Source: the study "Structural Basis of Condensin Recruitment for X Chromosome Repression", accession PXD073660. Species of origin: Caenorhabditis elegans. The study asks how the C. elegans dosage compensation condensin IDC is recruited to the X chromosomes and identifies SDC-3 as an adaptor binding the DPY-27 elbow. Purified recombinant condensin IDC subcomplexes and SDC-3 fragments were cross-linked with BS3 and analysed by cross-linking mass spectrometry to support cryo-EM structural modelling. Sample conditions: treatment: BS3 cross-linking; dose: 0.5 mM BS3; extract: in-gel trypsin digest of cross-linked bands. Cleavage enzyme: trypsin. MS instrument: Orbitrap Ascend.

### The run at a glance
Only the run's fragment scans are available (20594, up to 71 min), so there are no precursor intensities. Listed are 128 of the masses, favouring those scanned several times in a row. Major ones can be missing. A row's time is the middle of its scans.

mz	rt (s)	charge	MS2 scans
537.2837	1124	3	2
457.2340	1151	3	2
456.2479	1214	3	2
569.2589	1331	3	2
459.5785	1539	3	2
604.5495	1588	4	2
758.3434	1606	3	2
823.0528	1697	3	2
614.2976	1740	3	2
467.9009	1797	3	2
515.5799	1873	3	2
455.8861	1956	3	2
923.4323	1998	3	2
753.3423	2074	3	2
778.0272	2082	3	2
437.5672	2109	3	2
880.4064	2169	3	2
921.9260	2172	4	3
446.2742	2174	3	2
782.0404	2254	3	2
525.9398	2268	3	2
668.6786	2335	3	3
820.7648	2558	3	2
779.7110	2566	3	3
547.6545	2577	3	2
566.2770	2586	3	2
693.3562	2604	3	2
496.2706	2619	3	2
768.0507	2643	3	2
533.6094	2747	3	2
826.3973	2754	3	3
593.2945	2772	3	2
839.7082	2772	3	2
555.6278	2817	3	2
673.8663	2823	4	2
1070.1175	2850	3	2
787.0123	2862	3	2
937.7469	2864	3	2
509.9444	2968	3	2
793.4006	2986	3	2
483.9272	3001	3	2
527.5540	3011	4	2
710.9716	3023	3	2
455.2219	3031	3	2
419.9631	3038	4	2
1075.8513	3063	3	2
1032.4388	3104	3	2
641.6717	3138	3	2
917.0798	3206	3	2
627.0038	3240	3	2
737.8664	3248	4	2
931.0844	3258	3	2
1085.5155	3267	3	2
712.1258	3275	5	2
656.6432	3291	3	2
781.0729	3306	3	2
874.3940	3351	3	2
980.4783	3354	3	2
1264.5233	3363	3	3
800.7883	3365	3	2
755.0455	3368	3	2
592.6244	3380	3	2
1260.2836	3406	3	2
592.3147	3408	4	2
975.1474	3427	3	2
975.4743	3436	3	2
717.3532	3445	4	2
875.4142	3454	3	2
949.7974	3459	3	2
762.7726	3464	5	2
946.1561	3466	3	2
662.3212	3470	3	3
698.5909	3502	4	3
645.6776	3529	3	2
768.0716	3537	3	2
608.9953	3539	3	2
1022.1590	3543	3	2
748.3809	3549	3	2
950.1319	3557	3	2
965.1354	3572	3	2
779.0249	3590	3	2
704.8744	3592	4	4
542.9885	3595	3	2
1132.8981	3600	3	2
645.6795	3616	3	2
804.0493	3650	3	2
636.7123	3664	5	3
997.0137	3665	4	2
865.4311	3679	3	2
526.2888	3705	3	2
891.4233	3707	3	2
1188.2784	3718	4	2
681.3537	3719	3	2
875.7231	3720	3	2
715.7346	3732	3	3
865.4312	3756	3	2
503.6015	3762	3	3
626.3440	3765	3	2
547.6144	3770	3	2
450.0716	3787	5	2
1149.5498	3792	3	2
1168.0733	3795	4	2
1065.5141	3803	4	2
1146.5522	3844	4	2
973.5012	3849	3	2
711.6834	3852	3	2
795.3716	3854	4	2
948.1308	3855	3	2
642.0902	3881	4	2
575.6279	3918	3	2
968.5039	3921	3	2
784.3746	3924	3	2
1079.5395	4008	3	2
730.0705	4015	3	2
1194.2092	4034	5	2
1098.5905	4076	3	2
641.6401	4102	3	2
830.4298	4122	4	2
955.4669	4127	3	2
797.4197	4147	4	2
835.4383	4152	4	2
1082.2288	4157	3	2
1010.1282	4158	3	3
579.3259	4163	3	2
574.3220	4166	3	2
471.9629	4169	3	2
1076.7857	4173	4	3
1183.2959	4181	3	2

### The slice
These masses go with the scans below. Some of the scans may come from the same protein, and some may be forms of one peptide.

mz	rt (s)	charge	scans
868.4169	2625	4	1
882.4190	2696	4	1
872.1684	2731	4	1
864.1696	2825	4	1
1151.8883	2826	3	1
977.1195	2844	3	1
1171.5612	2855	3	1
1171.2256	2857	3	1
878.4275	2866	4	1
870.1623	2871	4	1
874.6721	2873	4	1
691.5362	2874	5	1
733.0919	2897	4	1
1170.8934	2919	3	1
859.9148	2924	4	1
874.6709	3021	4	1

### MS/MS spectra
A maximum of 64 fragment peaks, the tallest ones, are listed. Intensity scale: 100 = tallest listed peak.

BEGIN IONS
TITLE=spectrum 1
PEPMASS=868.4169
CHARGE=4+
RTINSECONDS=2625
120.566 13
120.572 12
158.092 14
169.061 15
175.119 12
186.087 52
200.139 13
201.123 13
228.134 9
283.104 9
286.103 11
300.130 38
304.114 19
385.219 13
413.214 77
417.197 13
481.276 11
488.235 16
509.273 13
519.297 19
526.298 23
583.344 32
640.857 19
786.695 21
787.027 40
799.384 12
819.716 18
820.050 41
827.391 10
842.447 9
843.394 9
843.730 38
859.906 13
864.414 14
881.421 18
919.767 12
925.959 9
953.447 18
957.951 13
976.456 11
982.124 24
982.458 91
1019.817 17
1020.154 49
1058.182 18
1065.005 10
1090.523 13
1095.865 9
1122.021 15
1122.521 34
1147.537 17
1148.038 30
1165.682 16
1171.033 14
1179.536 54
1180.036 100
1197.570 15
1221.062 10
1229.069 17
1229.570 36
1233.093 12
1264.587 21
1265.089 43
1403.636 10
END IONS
Suggested sequence: NANLISTDIAVDN[+0.9840]DVNM[+15.9949]EEDDKPGPSRPATVR
P(correct): 70%
Competing matches: NANLISTDIAVDNDVNM[+15.9949]EEDDKPGPSRPATVR isolated at M+1, 25%
The 1 Da shift has two readings: isotope or deamidation.
Fragment assignments (best match):
158.092: a2
169.061: b2-NH3
175.119: y1
186.087: b2
200.139: internal NL-CO
201.123: internal IS
228.134: internal NL
283.104: b3-NH3
286.103: internal STD-H2O
300.130: b3
304.114: internal STD
385.219: y7-NH3(2+)
413.214: b4
417.197: internal ISTD
509.273: b5-NH3
519.297: y10(2+)
526.298: b5
583.344: y11(2+)
640.857: y12(2+)
787.027: y21(3+)
820.050: y22(3+)
843.730: y23(3+)
881.421: y24(3+)
919.767: y25(3+)
925.959: y17-CH4SO(2+)
953.447: y26(3+)
957.951: y17(2+)
982.458: y27(3+)
1020.154: y28(3+)
1065.005: y19(2+)
1090.523: y20-CH4SO(2+)
1095.865: y30(3+)
1122.521: y20(2+)
1148.038: y21-CH4SO(2+)
1165.682: y11
1171.033: y21-H2O(2+)
1180.036: y21(2+)
1197.570: y22-CH4SO(2+)
1221.062: y22-NH3(2+)
1229.570: y22(2+)
1233.093: y23-CH4SO(2+)
1265.089: y23(2+)

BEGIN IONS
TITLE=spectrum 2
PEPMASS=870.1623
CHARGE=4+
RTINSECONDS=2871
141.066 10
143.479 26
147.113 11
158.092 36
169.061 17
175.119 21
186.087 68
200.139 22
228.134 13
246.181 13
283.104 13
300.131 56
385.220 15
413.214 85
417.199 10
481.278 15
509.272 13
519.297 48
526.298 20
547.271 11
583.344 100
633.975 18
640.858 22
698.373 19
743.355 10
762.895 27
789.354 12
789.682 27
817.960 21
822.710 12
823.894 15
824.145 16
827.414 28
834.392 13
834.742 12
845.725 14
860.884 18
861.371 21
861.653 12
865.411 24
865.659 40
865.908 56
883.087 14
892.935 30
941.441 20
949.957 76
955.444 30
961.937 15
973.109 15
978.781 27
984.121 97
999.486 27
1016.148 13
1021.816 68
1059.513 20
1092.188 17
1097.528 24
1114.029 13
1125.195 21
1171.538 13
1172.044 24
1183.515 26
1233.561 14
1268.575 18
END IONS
Suggested sequence: NANLISTDIAVDNDVNMEEDDKPGPSRPATVR plus an aluminium ion in place of three protons (+23.958 Da), site not determined
P(correct): 90%
Fragment assignments:
158.092: a2
169.061: b2-NH3
175.119: y1
186.087: b2
200.139: internal NL-CO
228.134: internal NL
283.104: b3-NH3
300.131: b3
385.220: y7-NH3(2+)
413.214: b4
417.199: internal ISTD
509.272: b5-NH3
519.297: y10(2+)
526.298: b5
583.344: y11(2+)
640.858: y12(2+)
698.373: y13(2+)
762.895: y14(2+)
789.354: y21(3+)
789.682: y21(3+) isotope
823.894: y30(4+)
824.145: y30(4+) isotope
827.414: y15(2+)
865.659: p-H2O(4+)
865.908: p-NH3(4+)
892.935: y16(2+)
941.441: y17-NH3(2+)
949.957: y17(2+)
999.486: y18(2+)
1114.029: y20(2+)
1183.515: y21(2+)
1233.561: b12-H2O
1268.575: y23(2+)

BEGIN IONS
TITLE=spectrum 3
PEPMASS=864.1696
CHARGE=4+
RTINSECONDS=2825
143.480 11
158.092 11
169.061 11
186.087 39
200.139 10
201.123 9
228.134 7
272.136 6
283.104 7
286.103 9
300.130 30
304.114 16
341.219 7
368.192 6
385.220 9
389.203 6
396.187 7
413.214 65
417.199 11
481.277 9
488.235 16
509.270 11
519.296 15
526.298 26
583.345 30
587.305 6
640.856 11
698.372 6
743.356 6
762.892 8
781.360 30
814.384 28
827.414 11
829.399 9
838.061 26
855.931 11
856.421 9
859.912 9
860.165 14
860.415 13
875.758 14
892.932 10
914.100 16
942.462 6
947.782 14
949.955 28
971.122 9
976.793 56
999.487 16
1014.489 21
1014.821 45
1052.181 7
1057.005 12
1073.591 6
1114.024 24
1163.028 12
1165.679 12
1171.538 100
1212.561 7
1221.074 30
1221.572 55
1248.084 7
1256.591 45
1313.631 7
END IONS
Against scan 2, this peptide measures about 23.97 Da lighter. Recurring here: scan 2's y12(2+), y13(2+), y14(2+), y15(2+), y16(2+), y17(2+), y18(2+) and y20(2+). Shifted by that mass, divided by the ion's charge: that scan's y21(2+) to 1171.538, y21(3+) to 781.360, y23(2+) to 1256.591.
Suggested sequence: NANLISTDIAVDNDVNMEEDDKPGPSRPATVR
P(correct): 99%
Fragment assignments:
158.092: a2
169.061: b2-NH3
186.087: b2
200.139: internal NL-CO
201.123: internal IS
228.134: internal NL
272.136: a3
283.104: b3-NH3
286.103: internal STD-H2O
300.130: b3
304.114: internal STD
341.219: internal NLI
385.220: y7-NH3(2+)
396.187: b4-NH3
413.214: b4
417.199: internal ISTD
509.270: b5-NH3
519.296: y10(2+)
526.298: b5
583.345: y11(2+)
640.856: y12(2+)
698.372: y13(2+)
762.892: y14(2+)
781.360: y21(3+)
814.384: y22(3+)
827.414: y15(2+)
829.399: b8
838.061: y23(3+)
859.912: p-NH3(4+)
860.165: p-NH3(4+) isotope
860.415: p-NH3(4+) 2nd isotope
875.758: y24(3+)
892.932: y16(2+)
914.100: y25(3+)
947.782: y26(3+)
949.955: y17(2+)
971.122: b27(3+)
976.793: y27(3+)
999.487: y18(2+)
1014.489: y28(3+)
1014.821: y28(3+) isotope
1052.181: y29(3+)
1057.005: y19(2+)
1114.024: y20(2+)
1163.028: y21-NH3(2+)
1165.679: y11
1171.538: y21(2+)
1212.561: y22-NH3(2+)
1221.074: y22(2+)
1221.572: y22(2+) isotope
1248.084: y23-NH3(2+)
1256.591: y23(2+)

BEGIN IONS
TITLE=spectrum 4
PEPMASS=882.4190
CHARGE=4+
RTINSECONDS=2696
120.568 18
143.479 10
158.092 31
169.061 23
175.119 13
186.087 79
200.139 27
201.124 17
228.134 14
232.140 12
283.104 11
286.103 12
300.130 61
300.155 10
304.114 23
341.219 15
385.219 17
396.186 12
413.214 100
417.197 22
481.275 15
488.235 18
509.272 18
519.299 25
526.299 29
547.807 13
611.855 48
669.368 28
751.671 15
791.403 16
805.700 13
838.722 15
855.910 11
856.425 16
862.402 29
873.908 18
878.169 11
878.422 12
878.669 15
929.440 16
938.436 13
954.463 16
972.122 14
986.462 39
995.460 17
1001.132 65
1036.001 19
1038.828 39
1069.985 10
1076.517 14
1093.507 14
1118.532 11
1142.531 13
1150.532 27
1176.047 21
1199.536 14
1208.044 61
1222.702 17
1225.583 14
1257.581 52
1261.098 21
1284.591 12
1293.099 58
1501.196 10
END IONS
Compared with scan 3, the neutral mass is about 73.00 Da heavier. Recurring here: scan 3's b2, b3, b4, b5 and y10(2+). Shifted by that mass, divided by the ion's charge: that scan's b27(3+) to 995.460, y16(2+) to 929.440, y17(2+) to 986.462, y18(2+) to 1036.001, y19(2+) to 1093.507.
Suggested sequence: NANLISTDIAVDNDVNM[+15.9949]EEDDK[+57.0215]PGPSRPATVR
P(correct): 55%
Competing matches: another sequence or form, 45%
Fragment assignments:
158.092: a2
169.061: b2-NH3
175.119: y1
186.087: b2
200.139: internal NL-CO
201.124: internal IS
228.134: internal NL
283.104: b3-NH3
286.103: internal STD-H2O
300.130: b3
300.155: internal DIA
304.114: internal STD
341.219: internal NLI
385.219: y7-NH3(2+)
396.186: b4-NH3
413.214: b4
417.197: internal ISTD
509.272: b5-NH3
519.299: y10(2+)
526.299: b5
611.855: y11(2+)
669.368: y12(2+)
791.403: y14(2+)
805.700: y21(3+)
838.722: y22(3+)
862.402: y23(3+)
878.169: p-NH3(4+)
878.422: p-NH3(4+) isotope
878.669: p-NH3(4+) 2nd isotope
929.440: y16(2+)
938.436: y25(3+)
954.463: y17-CH4SO(2+)
972.122: y26(3+)
986.462: y17(2+)
995.460: b27(3+)
1001.132: y27(3+)
1036.001: y18(2+)
1038.828: y28(3+)
1076.517: y29(3+)
1093.507: y19(2+)
1118.532: y20-CH4SO(2+)
1150.532: y20(2+)
1176.047: y21-CH4SO(2+)
1199.536: y21-NH3(2+)
1208.044: y21(2+)
1222.702: y11
1225.583: y22-CH4SO(2+)
1257.581: y22(2+)
1261.098: y23-CH4SO(2+)
1284.591: y23-NH3(2+)
1293.099: y23(2+)
1501.196: y27(2+)

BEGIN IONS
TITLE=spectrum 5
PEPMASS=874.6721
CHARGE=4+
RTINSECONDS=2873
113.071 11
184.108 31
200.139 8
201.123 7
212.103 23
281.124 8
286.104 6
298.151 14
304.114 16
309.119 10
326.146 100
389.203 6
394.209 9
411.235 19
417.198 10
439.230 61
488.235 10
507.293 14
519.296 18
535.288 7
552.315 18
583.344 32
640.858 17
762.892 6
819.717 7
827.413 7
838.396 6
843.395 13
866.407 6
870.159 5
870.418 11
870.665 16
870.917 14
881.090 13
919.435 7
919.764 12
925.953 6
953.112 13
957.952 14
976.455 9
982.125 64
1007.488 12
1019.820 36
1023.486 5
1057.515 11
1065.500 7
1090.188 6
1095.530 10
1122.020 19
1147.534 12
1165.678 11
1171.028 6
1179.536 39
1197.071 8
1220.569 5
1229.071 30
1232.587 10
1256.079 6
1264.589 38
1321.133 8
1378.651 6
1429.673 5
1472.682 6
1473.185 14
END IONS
Compared with scan 3, the neutral mass is about 42.01 Da heavier. Recurring here: scan 3's y10(2+), y11, y11(2+), y12(2+), y14(2+) and y15(2+).
Suggested sequence: [+26.0157]-NANLISTDIAVDNDVNM[+15.9949]EEDDKPGPSRPATVR
P(correct): 85%
Competing matches: another sequence or form, 15%
Fragment assignments:
113.071: a1
184.108: a2
201.123: internal IS
212.103: b2
286.104: internal STD-H2O
298.151: a3
304.114: internal STD
309.119: b3-NH3
326.146: b3
411.235: a4
417.198: internal ISTD
439.230: b4
519.296: y10(2+)
535.288: b5-NH3
552.315: b5
583.344: y11(2+)
640.858: y12(2+)
762.892: y14(2+)
819.717: y22(3+)
827.413: y15(2+)
838.396: b8-NH3
843.395: y23(3+)
870.418: p-NH3(4+)
870.665: p-NH3(4+) isotope
870.917: p-NH3(4+) 2nd isotope
881.090: y24(3+)
919.435: y25(3+)
919.764: y25(3+) isotope
925.953: y17-CH4SO(2+)
953.112: y26(3+)
957.952: y17(2+)
982.125: y27(3+)
1007.488: y18(2+)
1019.820: y28(3+)
1057.515: y29(3+)
1095.530: y30(3+)
1122.020: y20(2+)
1147.534: y21-CH4SO(2+)
1165.678: y11
1171.028: y21-NH3(2+)
1179.536: y21(2+)
1197.071: y22-CH4SO(2+)
1229.071: y22(2+)
1232.587: y23-CH4SO(2+)
1256.079: y23-NH3(2+)
1264.589: y23(2+)
1321.133: y24(2+)
1378.651: y25(2+)
1472.682: y27(2+)
1473.185: y27(2+) isotope

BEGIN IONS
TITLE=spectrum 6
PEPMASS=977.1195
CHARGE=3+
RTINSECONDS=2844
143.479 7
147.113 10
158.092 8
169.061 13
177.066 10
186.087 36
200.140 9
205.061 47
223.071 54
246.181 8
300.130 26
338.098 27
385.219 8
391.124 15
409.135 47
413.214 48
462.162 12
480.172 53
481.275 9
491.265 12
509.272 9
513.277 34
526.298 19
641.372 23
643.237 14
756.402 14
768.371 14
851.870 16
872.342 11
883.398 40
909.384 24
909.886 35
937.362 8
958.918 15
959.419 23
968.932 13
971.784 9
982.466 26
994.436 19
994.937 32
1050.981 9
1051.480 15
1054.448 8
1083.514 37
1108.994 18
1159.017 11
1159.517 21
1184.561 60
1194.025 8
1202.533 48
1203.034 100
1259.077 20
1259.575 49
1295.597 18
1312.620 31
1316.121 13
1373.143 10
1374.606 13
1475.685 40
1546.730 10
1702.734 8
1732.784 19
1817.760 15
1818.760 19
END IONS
Against scan 3, the neutral mass is about 524.31 Da lighter. Recurring here: scan 3's b2, b3, b4 and b5. Moved by the same mass, divided by the ion's charge: scan 3's y11 to 641.372 (y6 here), y20(2+) to 851.870 (y15(2+) here), y21(2+) to 909.384 (y16(2+) here), y22(2+) to 958.918 (y17(2+) here), y23(2+) to 994.436 (y18(2+) here).
Suggested sequence: NANLISTDIAVDNDVNMEEDDKPGPSR
P(correct): 99%
Fragment assignments:
158.092: a2
169.061: b2-NH3
186.087: b2
300.130: b3
385.219: a4
413.214: b4
509.272: b5-NH3
513.277: y5
526.298: b5
641.372: y6
756.402: y7
851.870: y15(2+)
909.384: y16(2+)
909.886: y16(2+) isotope
958.918: y17(2+)
959.419: y17(2+) isotope
982.466: y9-H2O
994.436: y18(2+)
994.937: y18(2+) isotope
1050.981: y19(2+)
1051.480: y19(2+) isotope
1159.017: y21(2+)
1159.517: y21(2+) isotope
1194.025: y22-NH3(2+)
1202.533: y22(2+)
1203.034: y22(2+) isotope
1259.077: y23(2+)
1259.575: y23(2+) isotope
1374.606: y12
1702.734: y15
1817.760: y16
1818.760: y16 isotope

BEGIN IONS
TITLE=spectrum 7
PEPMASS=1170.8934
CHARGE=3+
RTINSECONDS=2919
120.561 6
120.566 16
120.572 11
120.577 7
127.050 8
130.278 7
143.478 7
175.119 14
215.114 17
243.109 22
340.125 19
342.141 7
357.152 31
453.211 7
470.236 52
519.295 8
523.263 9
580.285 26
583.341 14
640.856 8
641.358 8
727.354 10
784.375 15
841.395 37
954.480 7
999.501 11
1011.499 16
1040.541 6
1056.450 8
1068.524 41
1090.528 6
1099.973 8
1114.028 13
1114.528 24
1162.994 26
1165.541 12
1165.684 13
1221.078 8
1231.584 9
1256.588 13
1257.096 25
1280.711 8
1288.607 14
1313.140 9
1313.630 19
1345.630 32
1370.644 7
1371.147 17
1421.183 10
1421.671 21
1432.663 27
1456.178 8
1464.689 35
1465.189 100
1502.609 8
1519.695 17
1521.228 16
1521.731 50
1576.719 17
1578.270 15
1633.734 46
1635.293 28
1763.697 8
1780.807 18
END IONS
Suggested sequence: [+57.0215]-NANLISTDIAVDNDVNMEEDDKPGPSRPATVR
P(correct): 30%
Competing matches: another sequence or form, 70%
Fragment assignments:
175.119: y1
215.114: a2
243.109: b2
340.125: b3-NH3
357.152: b3
453.211: b4-NH3
470.236: b4
519.295: y10(2+)
583.341: y11(2+)
640.856: y12(2+)
641.358: y12(2+) isotope
999.501: b9
1114.028: y20(2+)
1114.528: y20(2+) isotope
1165.684: y11
1221.078: y22(2+)
1256.588: y23(2+)
1257.096: y23(2+) isotope
1280.711: y12
1313.140: y24(2+)
1313.630: y24(2+) isotope
1370.644: y25(2+)
1371.147: y25(2+) isotope
1421.183: y26(2+)
1456.178: y27-NH3(2+)
1464.689: y27(2+)
1465.189: y27(2+) isotope
1521.228: y28(2+)
1521.731: y28(2+) isotope

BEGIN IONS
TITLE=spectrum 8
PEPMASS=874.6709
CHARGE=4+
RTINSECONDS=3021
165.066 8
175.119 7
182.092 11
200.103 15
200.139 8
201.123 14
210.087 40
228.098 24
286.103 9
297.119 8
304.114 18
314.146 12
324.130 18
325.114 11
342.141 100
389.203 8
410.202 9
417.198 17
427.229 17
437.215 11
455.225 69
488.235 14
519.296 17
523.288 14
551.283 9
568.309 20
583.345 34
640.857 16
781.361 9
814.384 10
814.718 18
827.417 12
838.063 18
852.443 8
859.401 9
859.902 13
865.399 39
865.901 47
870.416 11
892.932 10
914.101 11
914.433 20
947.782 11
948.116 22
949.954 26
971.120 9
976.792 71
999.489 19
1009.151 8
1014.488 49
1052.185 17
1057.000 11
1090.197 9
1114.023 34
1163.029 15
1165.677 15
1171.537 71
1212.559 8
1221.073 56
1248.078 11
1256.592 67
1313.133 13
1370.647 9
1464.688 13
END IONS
Against scan 3, this peptide measures about 42.01 Da heavier. Shared peaks include that scan's y22(3+), y23(2+), y23(3+), y25(3+), y26(3+), y27(3+), y28(3+) and y29(3+). Moved by the same mass: that scan's b2 to 228.098, b3 to 342.141, b4 to 455.225, b5 to 568.309.
Suggested sequence: [+42.0106]-NANLISTDIAVDNDVNMEEDDKPGPSRPATVR
P(correct): 60%
Competing matches: another sequence or form, 40%
Fragment assignments:
175.119: y1
200.103: a2
201.123: internal IS
210.087: b2-H2O
228.098: b2
286.103: internal STD-H2O
304.114: internal STD
314.146: a3
324.130: b3-H2O
325.114: b3-NH3
342.141: b3
417.198: internal ISTD
427.229: a4
437.215: b4-H2O
455.225: b4
519.296: y10(2+)
551.283: b5-NH3
568.309: b5
583.345: y11(2+)
640.857: y12(2+)
781.361: y21(3+)
814.384: y22(3+)
814.718: y22(3+) isotope
827.417: y15(2+)
838.063: y23(3+)
870.416: p-NH3(4+)
892.932: y16(2+)
914.101: y25(3+)
914.433: y25(3+) isotope
947.782: y26(3+)
948.116: y26(3+) isotope
949.954: y17(2+)
976.792: y27(3+)
999.489: y18(2+)
1014.488: y28(3+)
1052.185: y29(3+)
1057.000: y19(2+)
1090.197: y30(3+)
1114.023: y20(2+)
1163.029: y21-NH3(2+)
1165.677: y11
1171.537: y21(2+)
1212.559: y22-NH3(2+)
1221.073: y22(2+)
1248.078: y23-NH3(2+)
1256.592: y23(2+)
1313.133: y24(2+)
1370.647: y25(2+)
1464.688: y27(2+)

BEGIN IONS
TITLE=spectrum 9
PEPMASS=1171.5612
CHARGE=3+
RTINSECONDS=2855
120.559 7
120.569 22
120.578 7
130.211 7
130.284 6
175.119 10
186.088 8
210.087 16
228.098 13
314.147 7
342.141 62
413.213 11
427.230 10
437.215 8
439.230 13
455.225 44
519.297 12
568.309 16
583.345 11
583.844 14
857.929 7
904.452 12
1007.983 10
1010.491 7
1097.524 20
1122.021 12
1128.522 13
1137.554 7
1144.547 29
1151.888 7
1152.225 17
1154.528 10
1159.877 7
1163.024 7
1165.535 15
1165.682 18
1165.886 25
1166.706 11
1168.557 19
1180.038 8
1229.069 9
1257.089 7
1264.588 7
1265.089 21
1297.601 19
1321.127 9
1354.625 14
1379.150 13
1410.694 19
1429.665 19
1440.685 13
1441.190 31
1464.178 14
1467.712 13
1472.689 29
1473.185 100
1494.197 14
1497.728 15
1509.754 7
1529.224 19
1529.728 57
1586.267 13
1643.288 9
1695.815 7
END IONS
Suggested sequence: not identified

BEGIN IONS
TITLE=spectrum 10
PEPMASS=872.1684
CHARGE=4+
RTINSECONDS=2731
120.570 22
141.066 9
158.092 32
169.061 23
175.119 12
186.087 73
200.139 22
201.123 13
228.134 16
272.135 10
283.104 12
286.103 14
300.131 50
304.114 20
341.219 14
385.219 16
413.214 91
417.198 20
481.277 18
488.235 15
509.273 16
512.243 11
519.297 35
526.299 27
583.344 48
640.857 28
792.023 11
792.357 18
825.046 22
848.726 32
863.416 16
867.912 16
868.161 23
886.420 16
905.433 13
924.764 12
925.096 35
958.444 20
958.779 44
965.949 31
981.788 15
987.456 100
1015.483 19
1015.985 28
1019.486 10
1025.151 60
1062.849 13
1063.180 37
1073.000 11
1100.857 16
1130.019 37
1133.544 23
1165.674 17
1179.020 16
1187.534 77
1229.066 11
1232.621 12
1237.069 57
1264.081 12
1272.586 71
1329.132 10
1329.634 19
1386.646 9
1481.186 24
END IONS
Compared with scan 3, this peptide measures about 32.00 Da heavier. Shared peaks include scan 3's b2, b3, b4, b5, y10(2+), y11, y11(2+) and y12(2+). Shifted by that mass, divided by the ion's charge: that scan's b27(3+) to 981.788, y17(2+) to 965.949, y18(2+) to 1015.483, y19(2+) to 1073.000, y20(2+) to 1130.019.
Suggested sequence: NANLISTDIAVDNDVNM[+31.9898]EEDDKPGPSRPATVR
P(correct): 85%
Competing matches: another sequence or form, 15%
Fragment assignments:
158.092: a2
169.061: b2-NH3
175.119: y1
186.087: b2
200.139: internal NL-CO
201.123: internal IS
228.134: internal NL
272.135: a3
283.104: b3-NH3
286.103: internal STD-H2O
300.131: b3
304.114: internal STD
341.219: internal NLI
385.219: y7-NH3(2+)
413.214: b4
417.198: internal ISTD
509.273: b5-NH3
519.297: y10(2+)
526.299: b5
583.344: y11(2+)
640.857: y12(2+)
792.023: y21(3+)
792.357: y21(3+) isotope
825.046: y22(3+)
848.726: y23(3+)
867.912: p-NH3(4+)
868.161: p-NH3(4+) isotope
886.420: y24(3+)
924.764: y25(3+)
925.096: y25(3+) isotope
958.444: y26(3+)
958.779: y26(3+) isotope
965.949: y17(2+)
981.788: b27(3+)
987.456: y27(3+)
1015.483: y18(2+)
1015.985: y18(2+) isotope
1025.151: y28(3+)
1062.849: y29(3+)
1063.180: y29(3+) isotope
1073.000: y19(2+)
1100.857: y30(3+)
1130.019: y20(2+)
1165.674: y11
1179.020: y21-NH3(2+)
1187.534: y21(2+)
1237.069: y22(2+)
1264.081: y23-NH3(2+)
1272.586: y23(2+)
1329.132: y24(2+)
1329.634: y24(2+) isotope
1386.646: y25(2+)

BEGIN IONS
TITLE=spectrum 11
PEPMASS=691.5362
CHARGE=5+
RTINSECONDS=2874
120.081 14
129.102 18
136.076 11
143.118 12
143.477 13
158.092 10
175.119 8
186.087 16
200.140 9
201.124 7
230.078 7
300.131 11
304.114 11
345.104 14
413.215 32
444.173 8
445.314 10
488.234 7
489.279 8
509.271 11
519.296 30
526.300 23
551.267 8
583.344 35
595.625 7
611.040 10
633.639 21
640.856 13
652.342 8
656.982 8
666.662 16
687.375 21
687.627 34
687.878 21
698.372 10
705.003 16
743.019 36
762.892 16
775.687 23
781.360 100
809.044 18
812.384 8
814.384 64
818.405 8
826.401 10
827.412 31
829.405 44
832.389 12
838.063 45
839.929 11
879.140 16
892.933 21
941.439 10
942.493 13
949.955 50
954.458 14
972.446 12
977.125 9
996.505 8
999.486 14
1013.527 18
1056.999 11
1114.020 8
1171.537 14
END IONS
Same neutral mass as scan 3, at another charge. The peaks in common include scan 3's y17(2+), y18(2+), y19(2+), y20(2+), y21(2+), y21(3+), y22(3+) and y23(3+).
Suggested sequence: NANLISTDIAVDNDVNMEEDDKPGPSRPATVR
P(correct): 99%
Fragment assignments:
158.092: a2
175.119: y1
186.087: b2
201.124: internal IS
230.078: internal DN
300.131: b3
304.114: internal STD
345.104: internal DND
413.215: b4
444.173: internal VDND
509.271: b5-NH3
519.296: y10(2+)
526.300: b5
583.344: y11(2+)
595.625: y16(3+)
633.639: y17(3+)
640.856: y12(2+)
666.662: y18(3+)
698.372: y13(2+)
705.003: y19(3+)
743.019: y20(3+)
762.892: y14(2+)
781.360: y21(3+)
812.384: b8-NH3
814.384: y22(3+)
818.405: y15-H2O(2+)
827.412: y15(2+)
829.405: b8
838.063: y23(3+)
892.933: y16(2+)
941.439: y17-NH3(2+)
942.493: b9
949.955: y17(2+)
996.505: b10-NH3
999.486: y18(2+)
1013.527: b10
1056.999: y19(2+)
1114.020: y20(2+)
1171.537: y21(2+)

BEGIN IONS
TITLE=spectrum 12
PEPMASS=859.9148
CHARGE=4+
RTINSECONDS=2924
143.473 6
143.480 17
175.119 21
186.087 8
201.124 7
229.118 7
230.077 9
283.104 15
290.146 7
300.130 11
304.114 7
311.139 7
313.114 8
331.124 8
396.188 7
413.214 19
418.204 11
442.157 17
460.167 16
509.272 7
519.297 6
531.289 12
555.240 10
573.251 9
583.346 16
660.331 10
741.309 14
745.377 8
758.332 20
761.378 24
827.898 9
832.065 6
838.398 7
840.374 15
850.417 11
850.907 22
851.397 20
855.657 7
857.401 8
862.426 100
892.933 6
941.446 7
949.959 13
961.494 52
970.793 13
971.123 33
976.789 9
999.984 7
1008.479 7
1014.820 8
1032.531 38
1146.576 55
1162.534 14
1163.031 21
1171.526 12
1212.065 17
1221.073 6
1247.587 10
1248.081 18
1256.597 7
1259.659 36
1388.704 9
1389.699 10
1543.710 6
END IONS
Suggested sequence: not identified

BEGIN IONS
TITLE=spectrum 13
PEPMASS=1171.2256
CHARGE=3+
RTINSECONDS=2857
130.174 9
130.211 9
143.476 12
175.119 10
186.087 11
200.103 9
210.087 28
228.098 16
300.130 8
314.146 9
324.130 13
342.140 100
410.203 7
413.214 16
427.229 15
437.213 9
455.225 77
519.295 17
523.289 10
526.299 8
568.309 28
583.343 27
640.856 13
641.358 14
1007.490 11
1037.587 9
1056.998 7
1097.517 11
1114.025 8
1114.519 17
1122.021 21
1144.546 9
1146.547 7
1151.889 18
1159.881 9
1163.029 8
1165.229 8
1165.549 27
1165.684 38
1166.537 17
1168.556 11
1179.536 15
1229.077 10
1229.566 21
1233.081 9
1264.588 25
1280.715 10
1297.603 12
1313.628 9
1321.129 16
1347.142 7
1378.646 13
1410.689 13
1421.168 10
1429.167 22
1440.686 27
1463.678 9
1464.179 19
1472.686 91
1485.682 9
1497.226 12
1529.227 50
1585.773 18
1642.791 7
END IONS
Against scan 5, the neutral mass is about 16.00 Da heavier. The peaks in common include scan 5's y18(2+), y20(2+), y21(2+), y22(2+), y23(2+), y24(2+), y25(2+) and y27(2+). Shifted by that mass: that scan's b2 to 228.098, b3 to 342.140, b4 to 455.225, b5 to 568.309.
Suggested sequence: [+42.0106]-NANLISTDIAVDNDVNM[+15.9949]EEDDKPGPSRPATVR
P(correct): 85%
Competing matches: another sequence or form, 15%
Fragment assignments:
175.119: y1
186.087: internal AN
200.103: a2
210.087: b2-H2O
228.098: b2
314.146: a3
324.130: b3-H2O
342.140: b3
427.229: a4
437.213: b4-H2O
455.225: b4
519.295: y10(2+)
526.299: y5-NH3
568.309: b5
583.343: y11(2+)
640.856: y12(2+)
641.358: y12(2+) isotope
1007.490: y18(2+)
1037.587: y10
1122.021: y20(2+)
1165.229: p-H2O(3+)
1165.549: p-NH3(3+)
1165.684: y11
1179.536: y21(2+)
1229.077: y22(2+)
1264.588: y23(2+)
1280.715: y12
1321.129: y24(2+)
1378.646: y25(2+)
1429.167: y26(2+)
1440.686: y27-CH4SO(2+)
1463.678: y27-H2O(2+)
1464.179: y27-NH3(2+)
1472.686: y27(2+)
1497.226: y28-CH4SO(2+)
1529.227: y28(2+)
1585.773: y29(2+)
1642.791: y30(2+)

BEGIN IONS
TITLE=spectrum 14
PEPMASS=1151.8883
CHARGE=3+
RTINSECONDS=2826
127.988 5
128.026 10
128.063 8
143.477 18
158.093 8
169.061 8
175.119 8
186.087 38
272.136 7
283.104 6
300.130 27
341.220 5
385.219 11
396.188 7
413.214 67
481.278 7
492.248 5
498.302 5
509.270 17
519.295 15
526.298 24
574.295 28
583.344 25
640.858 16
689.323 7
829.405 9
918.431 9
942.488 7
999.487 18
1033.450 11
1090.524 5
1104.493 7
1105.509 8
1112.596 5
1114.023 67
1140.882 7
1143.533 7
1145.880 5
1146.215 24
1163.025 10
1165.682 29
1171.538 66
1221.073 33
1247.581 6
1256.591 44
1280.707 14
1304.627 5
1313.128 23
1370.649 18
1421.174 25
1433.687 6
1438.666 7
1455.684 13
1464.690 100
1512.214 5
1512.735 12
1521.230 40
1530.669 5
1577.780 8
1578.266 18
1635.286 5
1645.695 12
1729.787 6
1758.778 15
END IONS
Same neutral mass as scan 11, at another charge. Shared peaks include that scan's b9, y1, y10(2+), y11(2+), y12(2+), y18(2+), y20(2+) and y21(2+).
Suggested sequence: NANLISTDIAVDNDVNMEEDDKPGPSRPATVR
P(correct): 99%
Fragment assignments:
158.093: a2
169.061: b2-NH3
175.119: y1
186.087: b2
272.136: a3
283.104: b3-NH3
300.130: b3
341.220: internal NLI
385.219: y7-NH3(2+)
396.188: b4-NH3
413.214: b4
498.302: a5
509.270: b5-NH3
519.295: y10(2+)
526.298: b5
583.344: y11(2+)
640.858: y12(2+)
829.405: b8
942.488: b9
999.487: y18(2+)
1105.509: y20-NH3(2+)
1112.596: b11
1114.023: y20(2+)
1145.880: p-H2O(3+)
1146.215: p-NH3(3+)
1163.025: y21-NH3(2+)
1165.682: y11
1171.538: y21(2+)
1221.073: y22(2+)
1247.581: y23-H2O(2+)
1256.591: y23(2+)
1280.707: y12
1304.627: y24-NH3(2+)
1313.128: y24(2+)
1370.649: y25(2+)
1421.174: y26(2+)
1455.684: y27-H2O(2+)
1464.690: y27(2+)
1512.214: y28-H2O(2+)
1521.230: y28(2+)
1577.780: y29(2+)

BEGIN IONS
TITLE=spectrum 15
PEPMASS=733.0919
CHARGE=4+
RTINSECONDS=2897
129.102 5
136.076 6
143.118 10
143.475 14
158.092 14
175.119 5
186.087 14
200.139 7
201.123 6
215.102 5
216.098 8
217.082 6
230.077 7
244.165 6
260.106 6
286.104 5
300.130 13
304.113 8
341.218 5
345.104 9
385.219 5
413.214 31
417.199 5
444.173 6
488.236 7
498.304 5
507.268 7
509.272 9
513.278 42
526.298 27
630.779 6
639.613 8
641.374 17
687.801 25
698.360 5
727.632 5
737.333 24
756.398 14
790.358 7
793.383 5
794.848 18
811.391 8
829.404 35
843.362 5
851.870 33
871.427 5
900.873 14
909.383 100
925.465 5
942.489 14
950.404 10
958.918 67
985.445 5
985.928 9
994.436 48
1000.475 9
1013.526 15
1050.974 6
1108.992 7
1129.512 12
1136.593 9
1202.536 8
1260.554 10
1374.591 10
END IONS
The same neutral mass as scan 6, in a different charge state. The peaks in common include that scan's y7, y12, y15(2+), y16(2+), y17(2+), y18(2+), y19(2+) and y22(2+).
Suggested sequence: NANLISTDIAVDNDVNMEEDDKPGPSR
P(correct): 99%
Fragment assignments:
158.092: a2
175.119: y1
186.087: b2
201.123: internal IS
215.102: internal VD
217.082: internal TD
230.077: internal DN
286.104: internal STD-H2O
300.130: b3
304.113: internal STD
341.218: internal NLI
345.104: internal DND
385.219: a4
413.214: b4
417.199: internal ISTD
444.173: internal VDND
498.304: a5
509.272: b5-NH3
513.278: y5
526.298: b5
630.779: y11(2+)
639.613: y17(3+)
641.374: y6
687.801: y12(2+)
737.333: y13(2+)
756.398: y7
794.848: y14(2+)
811.391: b8-H2O
829.404: b8
843.362: y15-NH3(2+)
851.870: y15(2+)
871.427: y8
900.873: y16-NH3(2+)
909.383: y16(2+)
925.465: b9-NH3
942.489: b9
950.404: y17-NH3(2+)
958.918: y17(2+)
985.928: y18-NH3(2+)
994.436: y18(2+)
1000.475: y9
1013.526: b10
1050.974: y19(2+)
1129.512: y10
1202.536: y22(2+)
1260.554: y11
1374.591: y12

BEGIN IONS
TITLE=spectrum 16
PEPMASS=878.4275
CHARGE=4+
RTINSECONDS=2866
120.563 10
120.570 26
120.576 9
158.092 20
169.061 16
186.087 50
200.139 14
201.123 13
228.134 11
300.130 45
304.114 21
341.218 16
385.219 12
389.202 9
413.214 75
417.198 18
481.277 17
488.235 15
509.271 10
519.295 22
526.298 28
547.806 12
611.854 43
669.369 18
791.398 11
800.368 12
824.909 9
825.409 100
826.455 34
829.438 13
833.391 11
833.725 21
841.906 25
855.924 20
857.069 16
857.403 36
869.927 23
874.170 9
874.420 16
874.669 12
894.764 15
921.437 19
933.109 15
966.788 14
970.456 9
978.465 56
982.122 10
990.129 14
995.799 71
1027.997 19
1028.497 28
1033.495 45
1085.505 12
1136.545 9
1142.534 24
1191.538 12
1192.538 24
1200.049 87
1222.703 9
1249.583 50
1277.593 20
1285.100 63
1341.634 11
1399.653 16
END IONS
Relative to scan 3, this peptide measures about 57.03 Da heavier. Recurring here: scan 3's b2, b3, b4, b5 and y10(2+). Moved by the same mass, divided by the ion's charge: scan 3's b27(3+) to 990.129, y11 to 1222.703, y11(2+) to 611.854, y12(2+) to 669.369, y14(2+) to 791.398.
Suggested sequence: NANLISTDIAVDNDVNMEEDDK[+57.0215]PGPSRPATVR
P(correct): 60%
Competing matches: another sequence or form, 40%
Fragment assignments:
158.092: a2
169.061: b2-NH3
186.087: b2
200.139: internal NL-CO
201.123: internal IS
228.134: internal NL
300.130: b3
304.114: internal STD
341.218: internal NLI
385.219: y7-NH3(2+)
413.214: b4
417.198: internal ISTD
509.271: b5-NH3
519.295: y10(2+)
526.298: b5
611.854: y11(2+)
669.369: y12(2+)
791.398: y14(2+)
800.368: y21(3+)
833.391: y22(3+)
833.725: y22(3+) isotope
855.924: y15(2+)
857.069: y23(3+)
857.403: y23(3+) isotope
874.170: p-NH3(4+)
874.420: p-NH3(4+) isotope
874.669: p-NH3(4+) 2nd isotope
894.764: y24(3+)
921.437: y16(2+)
933.109: y25(3+)
966.788: y26(3+)
978.465: y17(2+)
990.129: b27(3+)
995.799: y27(3+)
1027.997: y18(2+)
1028.497: y18(2+) isotope
1033.495: y28(3+)
1085.505: y19(2+)
1142.534: y20(2+)
1191.538: y21-NH3(2+)
1200.049: y21(2+)
1222.703: y11
1249.583: y22(2+)
1285.100: y23(2+)
1341.634: y24(2+)

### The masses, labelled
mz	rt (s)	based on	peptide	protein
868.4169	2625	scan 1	NANLISTDIAVDN[+0.9840]DVNM[+15.9949]EEDDKPGPSRPATVR (uncertain)	capg-1
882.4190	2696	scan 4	NANLISTDIAVDNDVNM[+15.9949]EEDDK[+57.0215]PGPSRPATVR (uncertain)	capg-1, if the peptide is right
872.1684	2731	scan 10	NANLISTDIAVDNDVNM[+31.9898]EEDDKPGPSRPATVR	capg-1
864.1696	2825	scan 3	NANLISTDIAVDNDVNMEEDDKPGPSRPATVR	capg-1
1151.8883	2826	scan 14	NANLISTDIAVDNDVNMEEDDKPGPSRPATVR	capg-1
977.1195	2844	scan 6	NANLISTDIAVDNDVNMEEDDKPGPSR	capg-1
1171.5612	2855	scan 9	unassigned	-
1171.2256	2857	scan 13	[+42.0106]-NANLISTDIAVDNDVNM[+15.9949]EEDDKPGPSRPATVR	capg-1
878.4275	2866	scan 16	NANLISTDIAVDNDVNMEEDDK[+57.0215]PGPSRPATVR (uncertain)	capg-1, if the peptide is right
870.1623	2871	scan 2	NANLISTDIAVDNDVNMEEDDKPGPSRPATVR + an aluminium ion in place of three protons (+23.958 Da) (site open)	capg-1
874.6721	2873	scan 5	[+26.0157]-NANLISTDIAVDNDVNM[+15.9949]EEDDKPGPSRPATVR	capg-1
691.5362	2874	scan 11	NANLISTDIAVDNDVNMEEDDKPGPSRPATVR	capg-1
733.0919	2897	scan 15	NANLISTDIAVDNDVNMEEDDKPGPSR	capg-1
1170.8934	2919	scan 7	[+57.0215]-NANLISTDIAVDNDVNMEEDDKPGPSRPATVR (only a guess)	capg-1, if the peptide is right
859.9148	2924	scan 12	unassigned	-
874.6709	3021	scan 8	[+42.0106]-NANLISTDIAVDNDVNMEEDDKPGPSRPATVR (uncertain)	capg-1, if the peptide is right

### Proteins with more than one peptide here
- Scans 1, 2, 3, 5, 6, 10, 11, 13, 14 and 15: 2 peptides of Condensin complex subunit capg-1 (capg-1, G5EFJ4). These scans cover residues 1055-1086 of its 1153 residues. Scans 4, 7, 8 and 16 may belong here too.